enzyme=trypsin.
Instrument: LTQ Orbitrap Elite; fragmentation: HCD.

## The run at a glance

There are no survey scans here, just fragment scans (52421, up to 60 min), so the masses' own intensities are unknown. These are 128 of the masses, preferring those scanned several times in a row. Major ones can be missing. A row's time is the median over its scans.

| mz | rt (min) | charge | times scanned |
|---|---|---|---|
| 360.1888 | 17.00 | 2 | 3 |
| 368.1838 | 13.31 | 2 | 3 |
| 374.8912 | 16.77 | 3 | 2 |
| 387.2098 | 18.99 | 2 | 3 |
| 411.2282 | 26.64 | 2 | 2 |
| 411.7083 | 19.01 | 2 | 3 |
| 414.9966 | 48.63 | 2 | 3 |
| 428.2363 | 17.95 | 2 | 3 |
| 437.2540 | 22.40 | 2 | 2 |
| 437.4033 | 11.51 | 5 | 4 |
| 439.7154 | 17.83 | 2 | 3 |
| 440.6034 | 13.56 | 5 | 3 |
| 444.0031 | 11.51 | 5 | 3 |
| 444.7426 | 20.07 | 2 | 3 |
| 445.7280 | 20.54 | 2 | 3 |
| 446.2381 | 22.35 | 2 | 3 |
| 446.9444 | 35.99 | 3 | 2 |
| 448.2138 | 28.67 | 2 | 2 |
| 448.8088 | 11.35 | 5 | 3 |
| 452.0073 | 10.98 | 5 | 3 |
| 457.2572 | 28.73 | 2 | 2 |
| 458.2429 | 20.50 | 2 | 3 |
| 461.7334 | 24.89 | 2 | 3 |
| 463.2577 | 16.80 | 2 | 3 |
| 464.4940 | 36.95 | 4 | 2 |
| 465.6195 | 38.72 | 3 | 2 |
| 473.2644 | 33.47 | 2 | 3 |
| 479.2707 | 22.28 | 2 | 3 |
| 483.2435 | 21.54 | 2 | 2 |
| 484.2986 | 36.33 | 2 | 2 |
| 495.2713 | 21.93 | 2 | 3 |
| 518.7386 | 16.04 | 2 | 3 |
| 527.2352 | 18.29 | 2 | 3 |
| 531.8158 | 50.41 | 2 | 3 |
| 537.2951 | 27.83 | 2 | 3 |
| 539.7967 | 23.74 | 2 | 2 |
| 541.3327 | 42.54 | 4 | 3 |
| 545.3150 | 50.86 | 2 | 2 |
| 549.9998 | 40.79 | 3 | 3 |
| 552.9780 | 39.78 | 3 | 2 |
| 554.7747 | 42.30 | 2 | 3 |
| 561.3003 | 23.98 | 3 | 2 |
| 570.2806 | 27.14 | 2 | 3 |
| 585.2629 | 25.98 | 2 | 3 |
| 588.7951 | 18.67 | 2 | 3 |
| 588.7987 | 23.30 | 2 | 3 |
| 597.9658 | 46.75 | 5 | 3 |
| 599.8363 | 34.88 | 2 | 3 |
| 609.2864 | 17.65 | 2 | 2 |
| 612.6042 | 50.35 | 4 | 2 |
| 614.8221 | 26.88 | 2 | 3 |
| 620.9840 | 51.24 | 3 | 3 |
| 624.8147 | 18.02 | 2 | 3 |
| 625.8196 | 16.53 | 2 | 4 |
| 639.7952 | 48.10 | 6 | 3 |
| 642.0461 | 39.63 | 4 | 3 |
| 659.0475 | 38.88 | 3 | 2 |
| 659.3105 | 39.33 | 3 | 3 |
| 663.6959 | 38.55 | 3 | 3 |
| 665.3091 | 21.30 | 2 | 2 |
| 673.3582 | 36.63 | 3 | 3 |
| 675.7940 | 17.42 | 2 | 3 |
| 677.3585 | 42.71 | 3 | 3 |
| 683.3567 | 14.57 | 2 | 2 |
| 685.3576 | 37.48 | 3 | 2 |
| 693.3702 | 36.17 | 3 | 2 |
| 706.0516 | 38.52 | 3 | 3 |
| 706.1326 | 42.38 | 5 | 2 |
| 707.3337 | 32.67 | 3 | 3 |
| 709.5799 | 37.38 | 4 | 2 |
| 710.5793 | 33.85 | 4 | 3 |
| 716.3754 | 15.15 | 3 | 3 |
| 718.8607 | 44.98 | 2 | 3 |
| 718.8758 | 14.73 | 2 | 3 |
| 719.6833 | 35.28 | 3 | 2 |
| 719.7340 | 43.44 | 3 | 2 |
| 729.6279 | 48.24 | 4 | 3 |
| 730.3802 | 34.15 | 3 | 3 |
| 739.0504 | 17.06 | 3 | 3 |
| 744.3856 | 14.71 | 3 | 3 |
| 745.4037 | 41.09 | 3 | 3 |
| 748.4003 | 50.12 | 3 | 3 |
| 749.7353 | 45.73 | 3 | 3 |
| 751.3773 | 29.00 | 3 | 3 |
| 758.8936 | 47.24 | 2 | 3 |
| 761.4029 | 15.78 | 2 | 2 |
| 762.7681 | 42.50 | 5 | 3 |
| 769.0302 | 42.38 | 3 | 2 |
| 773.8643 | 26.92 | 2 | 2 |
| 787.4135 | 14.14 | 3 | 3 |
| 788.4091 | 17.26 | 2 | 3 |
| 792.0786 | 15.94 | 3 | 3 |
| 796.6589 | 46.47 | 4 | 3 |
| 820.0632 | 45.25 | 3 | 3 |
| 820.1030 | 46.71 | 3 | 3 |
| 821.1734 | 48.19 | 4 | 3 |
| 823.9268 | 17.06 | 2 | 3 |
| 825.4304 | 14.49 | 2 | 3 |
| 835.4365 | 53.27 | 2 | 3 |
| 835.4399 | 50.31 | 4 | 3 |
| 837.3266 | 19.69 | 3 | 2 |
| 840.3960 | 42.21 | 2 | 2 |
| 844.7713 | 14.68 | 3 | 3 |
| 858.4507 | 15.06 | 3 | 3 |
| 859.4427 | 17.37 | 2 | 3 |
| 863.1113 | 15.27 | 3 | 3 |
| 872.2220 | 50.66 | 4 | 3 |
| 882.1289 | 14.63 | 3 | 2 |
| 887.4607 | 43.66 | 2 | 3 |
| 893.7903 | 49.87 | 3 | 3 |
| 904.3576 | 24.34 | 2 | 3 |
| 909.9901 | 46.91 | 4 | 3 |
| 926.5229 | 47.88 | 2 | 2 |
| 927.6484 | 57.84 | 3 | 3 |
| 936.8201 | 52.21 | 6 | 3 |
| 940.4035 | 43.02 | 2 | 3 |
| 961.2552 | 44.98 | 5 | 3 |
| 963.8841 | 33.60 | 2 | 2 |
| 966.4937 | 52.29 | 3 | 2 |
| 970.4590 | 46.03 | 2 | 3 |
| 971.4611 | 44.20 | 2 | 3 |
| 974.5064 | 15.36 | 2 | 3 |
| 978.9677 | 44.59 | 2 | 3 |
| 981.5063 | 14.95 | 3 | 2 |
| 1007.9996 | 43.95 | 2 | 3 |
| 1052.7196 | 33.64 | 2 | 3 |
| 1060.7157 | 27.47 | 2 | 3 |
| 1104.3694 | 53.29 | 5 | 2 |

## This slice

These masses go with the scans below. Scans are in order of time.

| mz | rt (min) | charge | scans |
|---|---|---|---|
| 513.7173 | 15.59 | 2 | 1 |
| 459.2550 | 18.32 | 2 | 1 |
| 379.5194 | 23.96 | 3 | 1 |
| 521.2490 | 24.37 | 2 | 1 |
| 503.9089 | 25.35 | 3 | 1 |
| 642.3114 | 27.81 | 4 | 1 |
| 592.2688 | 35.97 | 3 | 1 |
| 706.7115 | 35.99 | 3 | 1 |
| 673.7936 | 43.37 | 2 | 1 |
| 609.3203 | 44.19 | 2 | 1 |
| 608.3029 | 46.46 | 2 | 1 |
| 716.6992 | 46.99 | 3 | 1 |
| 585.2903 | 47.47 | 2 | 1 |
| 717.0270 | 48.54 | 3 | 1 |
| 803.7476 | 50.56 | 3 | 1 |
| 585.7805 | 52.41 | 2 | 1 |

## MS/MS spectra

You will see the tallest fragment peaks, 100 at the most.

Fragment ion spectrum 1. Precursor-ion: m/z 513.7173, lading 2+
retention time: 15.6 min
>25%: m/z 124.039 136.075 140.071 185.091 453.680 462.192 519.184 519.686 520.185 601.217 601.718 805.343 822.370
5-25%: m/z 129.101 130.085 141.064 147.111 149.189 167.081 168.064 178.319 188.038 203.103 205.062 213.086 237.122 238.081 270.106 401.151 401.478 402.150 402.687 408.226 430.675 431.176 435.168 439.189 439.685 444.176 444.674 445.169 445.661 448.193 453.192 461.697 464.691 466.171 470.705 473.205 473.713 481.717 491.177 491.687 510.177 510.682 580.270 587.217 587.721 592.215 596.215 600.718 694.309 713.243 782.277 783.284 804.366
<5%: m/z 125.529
Fragment ions: {"147.111": "y1 +K", "408.226": "y3 +NF", "580.270": "y5 +GD", "694.309": "y6 +N", "822.370": "y7 +Q", "205.062": "b2 +GM(+15.99)", "129.101": "y1-18", "130.085": "y1-17", "804.366": "y7-18", "805.343": "y7-17", "402.687": "y7-18^2+", "141.064": "b2-64", "481.717": "parent-64^2+"}
Proposed sequence: GM(+15.99)QNGDNFK (99%)

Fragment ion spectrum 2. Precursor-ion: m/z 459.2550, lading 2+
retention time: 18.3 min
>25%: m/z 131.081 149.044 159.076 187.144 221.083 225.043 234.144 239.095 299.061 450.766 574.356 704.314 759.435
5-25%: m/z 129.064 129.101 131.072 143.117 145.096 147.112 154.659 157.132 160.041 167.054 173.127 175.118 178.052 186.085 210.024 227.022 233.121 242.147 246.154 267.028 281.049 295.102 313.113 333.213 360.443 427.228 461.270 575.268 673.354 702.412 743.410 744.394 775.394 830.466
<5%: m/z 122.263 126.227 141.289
Fragment ions: {"147.112": "y1 +K", "234.144": "y2 +S", "333.213": "y3 +V", "461.270": "y4 +Q", "574.356": "y5 +L", "702.412": "y6 +Q", "759.435": "y7 +G", "830.466": "y8 +A", "159.076": "b2 +SA", "129.101": "y1-18", "131.081": "a2", "129.064": "int. AG", "186.085": "int. GQ", "242.147": "int. QL", "427.228": "int. GQLQ"}
Proposed sequence: SAGQLQVSK (99%)

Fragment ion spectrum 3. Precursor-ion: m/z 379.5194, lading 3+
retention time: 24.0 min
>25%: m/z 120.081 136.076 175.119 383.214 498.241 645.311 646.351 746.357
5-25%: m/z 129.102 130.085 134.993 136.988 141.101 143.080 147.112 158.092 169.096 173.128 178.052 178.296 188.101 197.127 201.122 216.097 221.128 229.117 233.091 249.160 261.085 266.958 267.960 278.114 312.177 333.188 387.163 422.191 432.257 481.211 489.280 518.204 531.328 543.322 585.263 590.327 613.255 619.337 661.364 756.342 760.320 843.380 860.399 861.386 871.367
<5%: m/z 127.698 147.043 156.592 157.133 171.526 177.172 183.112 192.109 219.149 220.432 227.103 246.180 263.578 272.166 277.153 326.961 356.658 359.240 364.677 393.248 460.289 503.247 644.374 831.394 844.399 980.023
Fragment ions: {"175.119": "y1 +R", "312.177": "y2 +H", "156.592": "y2^2+", "383.214": "y3 +A", "192.109": "y3^2+", "498.241": "y4 +D", "645.311": "y5 +F", "746.357": "y6 +T", "860.399": "y7 +N", "277.153": "b2 +IY", "158.092": "y1-17", "481.211": "y4-17", "364.677": "y6-18^2+", "843.380": "y7-17", "422.191": "y7-17^2+", "249.160": "a2", "188.101": "int. NT-28", "216.097": "int. NT", "278.114": "int. YN", "120.081": "Imm-F", "136.076": "Imm-Y"}
Proposed sequence: IYNTFDAHR (99%)

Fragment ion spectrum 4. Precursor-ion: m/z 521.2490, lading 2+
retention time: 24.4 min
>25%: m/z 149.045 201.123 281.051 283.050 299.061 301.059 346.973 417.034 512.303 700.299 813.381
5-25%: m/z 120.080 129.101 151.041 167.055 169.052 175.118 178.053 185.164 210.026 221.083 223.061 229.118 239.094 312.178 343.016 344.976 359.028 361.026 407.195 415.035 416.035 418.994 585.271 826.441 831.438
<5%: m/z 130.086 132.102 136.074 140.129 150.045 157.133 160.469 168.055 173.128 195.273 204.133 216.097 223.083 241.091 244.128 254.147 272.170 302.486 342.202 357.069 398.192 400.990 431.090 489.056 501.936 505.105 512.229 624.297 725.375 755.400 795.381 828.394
Fragment ions: {"175.118": "y1 +R", "312.178": "y2 +H", "585.271": "y5 +GTD", "700.299": "y6 +D", "813.381": "y7 +L", "407.195": "y7^2+", "229.118": "b2 +DI", "342.202": "b3 +L", "795.381": "y7-18", "398.192": "y7-18^2+", "201.123": "a2"}
Proposed sequence: DILDGTDHR (95%)

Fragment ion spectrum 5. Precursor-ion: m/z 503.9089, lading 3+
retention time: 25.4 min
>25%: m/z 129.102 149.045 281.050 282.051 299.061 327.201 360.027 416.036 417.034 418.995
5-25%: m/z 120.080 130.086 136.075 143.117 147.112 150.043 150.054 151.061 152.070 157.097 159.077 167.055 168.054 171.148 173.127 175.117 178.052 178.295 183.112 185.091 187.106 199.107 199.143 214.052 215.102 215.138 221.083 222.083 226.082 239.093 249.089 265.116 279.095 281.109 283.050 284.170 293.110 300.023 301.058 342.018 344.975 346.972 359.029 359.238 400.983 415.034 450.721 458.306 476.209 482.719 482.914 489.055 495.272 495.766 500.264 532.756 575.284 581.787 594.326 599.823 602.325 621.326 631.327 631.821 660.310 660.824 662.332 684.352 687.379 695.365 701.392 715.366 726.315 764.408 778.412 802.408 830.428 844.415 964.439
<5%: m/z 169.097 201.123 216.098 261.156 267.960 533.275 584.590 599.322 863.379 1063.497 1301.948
Fragment ions: {"175.117": "y1 +R", "726.315": "y6", "863.379": "y7 +H", "964.439": "y8 +T", "482.719": "y8^2+", "1063.497": "y9 +V", "581.787": "y10^2+ +V", "631.327": "y11^2+ +V", "249.089": "b2 +TM(+15.99)", "450.721": "y8-64^2+", "599.322": "y11-64^2+", "185.091": "b2-64", "120.080": "Imm-F", "599.823": "y11-64^2+ isotope"}
Proposed sequence: TM(+15.99)VVVTHEM(+15.99)GFAR (90%)

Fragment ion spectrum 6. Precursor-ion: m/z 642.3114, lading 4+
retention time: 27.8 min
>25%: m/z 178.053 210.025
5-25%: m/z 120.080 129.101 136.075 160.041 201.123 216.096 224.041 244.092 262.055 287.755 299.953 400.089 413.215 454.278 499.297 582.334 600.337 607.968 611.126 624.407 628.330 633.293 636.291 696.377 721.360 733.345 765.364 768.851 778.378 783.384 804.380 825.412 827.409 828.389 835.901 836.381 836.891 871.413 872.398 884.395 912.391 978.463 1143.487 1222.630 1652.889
Fragment ions: {"827.409": "y7", "721.360": "y13^2+", "778.378": "y14^2+ +N", "835.901": "y15^2+ +D", "871.413": "y16^2+ +A", "454.278": "b4", "582.334": "b5 +Q", "696.377": "b6 +N", "825.412": "b7 +E", "413.215": "b7^2+", "499.297": "y5-64", "136.075": "Imm-Y"}
Proposed sequence: RPSIQNEADNGLSNDKYTVAM(+15.99)AR (90%)

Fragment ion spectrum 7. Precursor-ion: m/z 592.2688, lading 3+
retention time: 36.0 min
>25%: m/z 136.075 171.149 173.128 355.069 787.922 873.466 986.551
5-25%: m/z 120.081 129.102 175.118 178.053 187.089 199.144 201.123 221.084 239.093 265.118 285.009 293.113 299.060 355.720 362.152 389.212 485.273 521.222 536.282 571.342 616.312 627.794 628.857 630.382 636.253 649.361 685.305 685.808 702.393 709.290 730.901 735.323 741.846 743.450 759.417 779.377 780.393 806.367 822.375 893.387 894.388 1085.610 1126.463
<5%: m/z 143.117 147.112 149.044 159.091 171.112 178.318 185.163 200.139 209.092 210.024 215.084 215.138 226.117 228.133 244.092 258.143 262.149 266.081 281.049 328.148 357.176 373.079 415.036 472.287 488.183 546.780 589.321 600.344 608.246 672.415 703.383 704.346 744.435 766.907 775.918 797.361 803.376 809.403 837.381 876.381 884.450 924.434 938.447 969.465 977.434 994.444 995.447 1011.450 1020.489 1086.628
Fragment ions: {"175.118": "y1 +R", "389.212": "y3 +VD", "536.282": "y4 +F", "649.361": "y5 +L", "809.403": "y6 +C(+57.02)", "924.434": "y7 +D", "1011.450": "y8 +S", "1126.463": "y9 +D", "627.794": "y10^2+ +K", "685.305": "y11^2+ +D", "741.846": "y12^2+ +I", "806.367": "y13^2+ +E", "293.113": "b2 +YE", "521.222": "b4 +ID", "797.361": "y13-18^2+", "265.118": "a2", "120.081": "Imm-F", "136.075": "Imm-Y", "685.808": "y11^2+ isotope"}
Proposed sequence: YEIDKDSDC(+57.02)LFVDR (99%)

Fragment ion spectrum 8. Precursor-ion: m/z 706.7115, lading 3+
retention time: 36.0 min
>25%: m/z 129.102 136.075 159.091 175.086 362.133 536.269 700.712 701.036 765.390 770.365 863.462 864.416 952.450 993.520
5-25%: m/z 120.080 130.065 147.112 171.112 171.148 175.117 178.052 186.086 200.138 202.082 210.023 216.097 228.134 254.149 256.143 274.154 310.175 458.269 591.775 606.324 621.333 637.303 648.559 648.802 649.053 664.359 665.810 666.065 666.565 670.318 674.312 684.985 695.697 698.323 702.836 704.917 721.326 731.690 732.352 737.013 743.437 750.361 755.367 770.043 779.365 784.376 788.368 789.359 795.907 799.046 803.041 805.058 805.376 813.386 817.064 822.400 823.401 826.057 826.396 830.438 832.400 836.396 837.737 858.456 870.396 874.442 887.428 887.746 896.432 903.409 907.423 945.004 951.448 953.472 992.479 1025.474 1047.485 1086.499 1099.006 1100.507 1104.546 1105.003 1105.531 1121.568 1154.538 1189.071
Fragment ions: {"147.112": "y1 +K", "310.175": "y2 +Y", "536.269": "y4 +PE", "664.359": "y5 +K", "993.520": "y8 +DLT", "1121.568": "y9 +Q", "795.907": "y13^2+", "186.086": "b2 +QG", "129.102": "y1-18", "1104.546": "y9-17", "256.143": "b5-17^2+", "700.712": "parent-18^3+", "701.036": "parent-17^3+", "136.075": "Imm-Y", "159.091": "Imm-W"}
Proposed sequence: QGLTKPVSWQDLTKPEYK (90%)

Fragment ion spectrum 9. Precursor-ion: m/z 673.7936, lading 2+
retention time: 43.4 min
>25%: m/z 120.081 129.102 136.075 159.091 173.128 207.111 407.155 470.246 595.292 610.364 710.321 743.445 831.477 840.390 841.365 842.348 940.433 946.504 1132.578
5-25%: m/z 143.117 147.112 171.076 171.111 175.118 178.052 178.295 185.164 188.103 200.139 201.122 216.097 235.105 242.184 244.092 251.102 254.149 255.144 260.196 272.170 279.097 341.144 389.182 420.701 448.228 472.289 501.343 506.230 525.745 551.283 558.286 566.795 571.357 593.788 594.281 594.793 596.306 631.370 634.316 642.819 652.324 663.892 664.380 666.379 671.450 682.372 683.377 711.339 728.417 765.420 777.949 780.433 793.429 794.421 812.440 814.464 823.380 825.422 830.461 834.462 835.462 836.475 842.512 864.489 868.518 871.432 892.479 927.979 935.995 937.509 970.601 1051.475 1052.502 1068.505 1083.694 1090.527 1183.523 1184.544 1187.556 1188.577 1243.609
Fragment ions: {"175.118": "y1 +R", "448.228": "y3 +SW", "595.292": "y4 +F", "710.321": "y5 +D", "841.365": "y6 +M", "940.433": "y7 +V", "1068.505": "y8 +Q", "1183.523": "y9 +D", "279.097": "b2 +YD", "407.155": "b3 +Q", "506.230": "b4 +V", "1051.475": "y8-17", "525.745": "y8-18^2+", "251.102": "a2", "120.081": "Imm-F", "136.075": "Imm-Y", "159.091": "Imm-W"}
Proposed sequence: YDQVMDFSWR (99%)

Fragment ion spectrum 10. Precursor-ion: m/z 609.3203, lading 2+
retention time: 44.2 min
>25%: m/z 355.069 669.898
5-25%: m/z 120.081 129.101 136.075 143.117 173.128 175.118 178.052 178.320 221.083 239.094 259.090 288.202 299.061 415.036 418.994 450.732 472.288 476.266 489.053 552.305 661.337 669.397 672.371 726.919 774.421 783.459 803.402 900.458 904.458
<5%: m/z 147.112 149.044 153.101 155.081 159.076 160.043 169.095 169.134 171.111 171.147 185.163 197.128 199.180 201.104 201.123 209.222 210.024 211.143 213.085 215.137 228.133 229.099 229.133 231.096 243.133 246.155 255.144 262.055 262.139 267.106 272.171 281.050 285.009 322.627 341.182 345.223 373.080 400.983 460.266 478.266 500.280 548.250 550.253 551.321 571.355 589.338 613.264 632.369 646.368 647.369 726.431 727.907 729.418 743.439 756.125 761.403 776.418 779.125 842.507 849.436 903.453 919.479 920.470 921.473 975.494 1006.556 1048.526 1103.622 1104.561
Fragment ions: {"175.118": "y1 +R", "288.202": "y2 +L", "500.280": "y4 +PD", "672.371": "y6 +AT", "803.402": "y7 +M", "900.458": "y8 +P", "450.732": "y8^2+", "1104.561": "y10 +GF", "171.111": "b2 +LG", "153.101": "b2-18", "143.117": "a2", "120.081": "Imm-F"}
Proposed sequence: LGFPMATPDLR (99%)

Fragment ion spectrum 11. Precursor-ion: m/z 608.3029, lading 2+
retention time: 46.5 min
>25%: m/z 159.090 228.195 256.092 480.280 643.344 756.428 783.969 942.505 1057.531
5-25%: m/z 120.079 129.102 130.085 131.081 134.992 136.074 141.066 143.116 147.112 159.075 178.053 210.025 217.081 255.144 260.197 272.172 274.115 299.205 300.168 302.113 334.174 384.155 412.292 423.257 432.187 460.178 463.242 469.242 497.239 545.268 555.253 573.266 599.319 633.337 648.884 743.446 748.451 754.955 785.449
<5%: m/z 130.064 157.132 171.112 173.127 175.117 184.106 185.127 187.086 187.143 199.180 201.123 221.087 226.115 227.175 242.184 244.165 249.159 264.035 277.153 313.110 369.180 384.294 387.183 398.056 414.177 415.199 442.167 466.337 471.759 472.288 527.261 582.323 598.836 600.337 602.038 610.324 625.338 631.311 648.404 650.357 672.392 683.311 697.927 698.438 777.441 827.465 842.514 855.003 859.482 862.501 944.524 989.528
Fragment ions: {"147.112": "y1 +K", "260.197": "y2 +L", "423.257": "y3 +Y", "480.280": "y4 +G", "643.344": "y5 +Y", "756.428": "y6 +L", "942.505": "y7 +W", "471.759": "y7^2+", "1057.531": "y8 +D", "159.075": "b2 +GT", "460.178": "b4 +DW", "573.266": "b5 +L", "129.102": "y1-18", "130.085": "y1-17", "242.184": "y2-18", "463.242": "y7-17^2+", "141.066": "b2-18", "256.092": "b3-18", "442.167": "b4-18", "555.253": "b5-18", "131.081": "a2", "432.187": "a4", "545.268": "a5", "217.081": "int. TD", "249.159": "int. LY-28", "277.153": "int. LY", "300.168": "int. WL", "302.113": "int. DW", "334.174": "int. LYG", "384.155": "int. YGY", "415.199": "int. DWL", "497.239": "int. LYGY", "136.074": "Imm-Y", "159.090": "Imm-W"}
Proposed sequence: GTDWLYGYLK (99%)

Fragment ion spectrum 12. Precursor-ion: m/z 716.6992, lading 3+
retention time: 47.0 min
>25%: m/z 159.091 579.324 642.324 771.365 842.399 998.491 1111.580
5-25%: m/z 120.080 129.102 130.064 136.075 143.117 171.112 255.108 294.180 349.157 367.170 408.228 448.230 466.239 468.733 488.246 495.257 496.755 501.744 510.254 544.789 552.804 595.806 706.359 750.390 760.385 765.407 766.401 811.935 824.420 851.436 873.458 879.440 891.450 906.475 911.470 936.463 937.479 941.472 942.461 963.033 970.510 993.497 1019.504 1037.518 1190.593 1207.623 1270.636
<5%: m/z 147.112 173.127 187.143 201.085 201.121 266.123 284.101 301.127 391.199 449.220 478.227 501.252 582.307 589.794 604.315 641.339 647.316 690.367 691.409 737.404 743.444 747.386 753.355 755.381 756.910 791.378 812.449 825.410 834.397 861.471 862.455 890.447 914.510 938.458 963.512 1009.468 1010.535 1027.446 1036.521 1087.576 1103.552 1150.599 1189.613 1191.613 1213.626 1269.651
Fragment ions: {"147.112": "y1 +K", "294.180": "y2 +F", "408.228": "y3 +N", "495.257": "y4 +S", "642.324": "y5 +F", "771.365": "y6 +E", "842.399": "y7 +A", "941.472": "y8 +V", "998.491": "y9 +G", "1111.580": "y10 +L", "1269.651": "y12 +GT", "891.450": "y16^2+", "1010.535": "y18^2+ +HT", "266.123": "b3 +GAH", "367.170": "b4 +T", "466.239": "b5 +V", "579.324": "b6 +L", "765.407": "b7 +W", "879.440": "b8 +N", "936.463": "b9 +G", "468.733": "b9^2+", "1037.518": "b10 +T", "1150.599": "b11 +L", "1207.623": "b12 +G", "604.315": "b12^2+", "129.102": "y1-18", "391.199": "y3-17", "478.227": "y4-17", "753.355": "y6-18", "349.157": "b4-18", "448.230": "b5-18", "747.386": "b7-18", "1019.504": "b10-18", "510.254": "b10-18^2+", "1189.613": "b12-18", "1190.593": "b12-17", "595.806": "b12-17^2+", "737.404": "a7", "143.117": "int. LG-28", "171.112": "int. LG", "173.127": "int. TV-28", "201.085": "int. AE", "201.121": "int. TV", "301.127": "int. WN", "120.080": "Imm-F", "159.091": "Imm-W"}
Proposed sequence: GAHTVLWNGTLGVAEFSNFK (99%)

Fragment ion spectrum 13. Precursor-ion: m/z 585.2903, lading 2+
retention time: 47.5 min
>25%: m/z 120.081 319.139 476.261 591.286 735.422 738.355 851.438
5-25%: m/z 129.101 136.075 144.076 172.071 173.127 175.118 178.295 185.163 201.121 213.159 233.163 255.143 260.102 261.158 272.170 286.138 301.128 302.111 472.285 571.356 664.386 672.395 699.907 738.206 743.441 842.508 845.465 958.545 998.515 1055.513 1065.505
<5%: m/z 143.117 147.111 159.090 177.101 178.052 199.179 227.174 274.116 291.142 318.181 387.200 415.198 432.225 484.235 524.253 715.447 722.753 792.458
Fragment ions: {"175.118": "y1 +R", "272.170": "y2 +P", "476.261": "y4 +GF", "591.286": "y5 +D", "738.355": "y6 +F", "851.438": "y7 +L", "998.515": "y8 +F", "172.071": "b2 +NG", "319.139": "b3 +F", "432.225": "b4 +L", "255.143": "y2-17", "301.128": "b3-18", "302.111": "b3-17", "415.198": "b4-17", "144.076": "a2", "291.142": "a3", "233.163": "int. FL-28", "261.158": "int. FL", "318.181": "int. GFL", "120.081": "Imm-F"}
Proposed sequence: NGFLFDGFPR (99%)

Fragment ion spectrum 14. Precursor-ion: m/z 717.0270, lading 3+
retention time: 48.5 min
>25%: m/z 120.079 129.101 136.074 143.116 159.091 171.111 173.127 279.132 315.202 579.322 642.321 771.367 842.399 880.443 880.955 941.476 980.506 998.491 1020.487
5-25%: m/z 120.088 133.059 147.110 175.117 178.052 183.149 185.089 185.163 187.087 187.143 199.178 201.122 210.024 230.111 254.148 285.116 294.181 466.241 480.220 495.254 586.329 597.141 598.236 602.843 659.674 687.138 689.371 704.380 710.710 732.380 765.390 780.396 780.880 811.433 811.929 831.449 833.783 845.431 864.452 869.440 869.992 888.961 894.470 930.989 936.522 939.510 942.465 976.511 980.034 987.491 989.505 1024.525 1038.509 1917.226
Compared with scan 12, the neutral mass is about 0.98 Da heavier. Recurring here: scan 12's y1, y2, y4, y5, y6, y7, y8 and y9. Moved by the same mass: scan 12's b8 to 880.443, b10 to 1038.509.
Fragment ions: {"147.110": "y1 +K", "294.181": "y2 +F", "495.254": "y4 +SN", "642.321": "y5 +F", "771.367": "y6 +E", "842.399": "y7 +A", "941.476": "y8 +V", "998.491": "y9 +G", "942.465": "y17^2+", "466.241": "b5", "579.322": "b6 +L", "765.390": "b7 +W", "880.443": "b8 +N(+0.98)", "1038.509": "b10 +GT", "129.101": "y1-18", "1020.487": "b10-18", "120.079": "Imm-F", "159.091": "Imm-W"}
Proposed sequence: GAHTVLWN(+0.98)GTLGVAEFSNFK (98%)

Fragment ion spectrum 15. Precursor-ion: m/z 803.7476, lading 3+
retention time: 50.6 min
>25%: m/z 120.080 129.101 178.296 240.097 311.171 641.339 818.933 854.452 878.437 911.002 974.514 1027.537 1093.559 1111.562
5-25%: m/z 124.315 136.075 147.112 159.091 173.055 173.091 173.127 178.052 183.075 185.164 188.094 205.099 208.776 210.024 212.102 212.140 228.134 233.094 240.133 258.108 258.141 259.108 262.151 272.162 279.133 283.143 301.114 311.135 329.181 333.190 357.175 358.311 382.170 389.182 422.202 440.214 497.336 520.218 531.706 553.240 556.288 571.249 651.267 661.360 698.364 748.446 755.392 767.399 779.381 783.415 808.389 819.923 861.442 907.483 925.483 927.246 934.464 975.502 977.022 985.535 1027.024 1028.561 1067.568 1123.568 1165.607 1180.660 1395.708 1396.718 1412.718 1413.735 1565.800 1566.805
Fragment ions: {"147.112": "y1 +K", "333.190": "y2 +W", "641.339": "y5 +PPN", "974.514": "y8 +GLY", "1111.562": "y9 +H", "556.288": "y9^2+", "1395.708": "y12 +GNI", "698.364": "y12^2+", "1565.800": "y14 +GI", "783.415": "y14^2+", "818.933": "y15^2+ +A", "854.452": "y16^2+ +A", "911.002": "y17^2+ +L", "1027.024": "y19^2+ +TM", "258.108": "b3 +EAG", "357.175": "b4 +V", "129.101": "y1-18", "1067.568": "y20-18^2+", "183.075": "b2-18", "240.097": "b3-18", "440.214": "b5-18", "571.249": "b6-18", "1123.568": "b22-17^2+", "173.091": "a2", "329.181": "a4", "205.099": "int. TM-28", "212.102": "int. PN", "228.134": "int. NI", "233.094": "int. TM", "389.182": "int. GVTM", "136.075": "Imm-Y", "159.091": "Imm-W", "1396.718": "y12 isotope", "1566.805": "y14 isotope"}
Proposed sequence: EAGVTMLAAGIGNIHGLYPPNWK (99%)

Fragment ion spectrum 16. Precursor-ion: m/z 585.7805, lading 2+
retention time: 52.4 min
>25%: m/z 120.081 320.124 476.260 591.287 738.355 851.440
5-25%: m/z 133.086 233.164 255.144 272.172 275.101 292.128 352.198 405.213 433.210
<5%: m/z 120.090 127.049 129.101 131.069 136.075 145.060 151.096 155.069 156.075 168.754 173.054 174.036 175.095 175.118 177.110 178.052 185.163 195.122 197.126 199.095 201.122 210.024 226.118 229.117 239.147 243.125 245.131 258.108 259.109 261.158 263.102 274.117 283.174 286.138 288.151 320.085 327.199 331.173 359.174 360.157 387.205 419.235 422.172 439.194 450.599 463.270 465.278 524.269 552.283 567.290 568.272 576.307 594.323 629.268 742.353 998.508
Against scan 13, the neutral mass is about 0.98 Da heavier. The peaks in common include that scan's y1, y2, y4, y5, y6, y7 and y8. Shifted by that mass: scan 13's b2 to 173.054, b3 to 320.124, b4 to 433.210.
Fragment ions: {"175.118": "y1 +R", "272.172": "y2 +P", "419.235": "y3 +F", "476.260": "y4 +G", "591.287": "y5 +D", "738.355": "y6 +F", "851.440": "y7 +L", "998.508": "y8 +F", "173.054": "b2 +N(+0.98)G", "320.124": "b3 +F", "433.210": "b4 +L", "255.144": "y2-17", "145.060": "a2", "292.128": "a3", "405.213": "a4", "233.164": "int. FL-28", "261.158": "int. FL", "263.102": "int. FD", "120.081": "Imm-F"}
Proposed sequence: N(+0.98)GFLFDGFPR (98%)

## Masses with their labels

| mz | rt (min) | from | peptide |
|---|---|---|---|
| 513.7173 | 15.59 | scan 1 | GM(+15.99)QNGDNFK |
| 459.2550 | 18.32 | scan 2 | SAGQLQVSK |
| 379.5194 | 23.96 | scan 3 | IYNTFDAHR |
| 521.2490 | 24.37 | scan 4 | DILDGTDHR |
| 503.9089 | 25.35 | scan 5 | TM(+15.99)VVVTHEM(+15.99)GFAR |
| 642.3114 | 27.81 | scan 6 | RPSIQNEADNGLSNDKYTVAM(+15.99)AR |
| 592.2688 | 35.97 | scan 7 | YEIDKDSDC(+57.02)LFVDR |
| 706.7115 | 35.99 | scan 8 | QGLTKPVSWQDLTKPEYK |
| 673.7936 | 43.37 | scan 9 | YDQVMDFSWR |
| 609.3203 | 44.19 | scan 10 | LGFPMATPDLR |
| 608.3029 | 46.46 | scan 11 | GTDWLYGYLK |
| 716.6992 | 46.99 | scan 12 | GAHTVLWNGTLGVAEFSNFK |
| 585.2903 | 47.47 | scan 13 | NGFLFDGFPR |
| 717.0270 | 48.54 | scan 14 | GAHTVLWN(+0.98)GTLGVAEFSNFK |
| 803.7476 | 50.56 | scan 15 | EAGVTMLAAGIGNIHGLYPPNWK |
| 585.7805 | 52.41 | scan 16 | N(+0.98)GFLFDGFPR |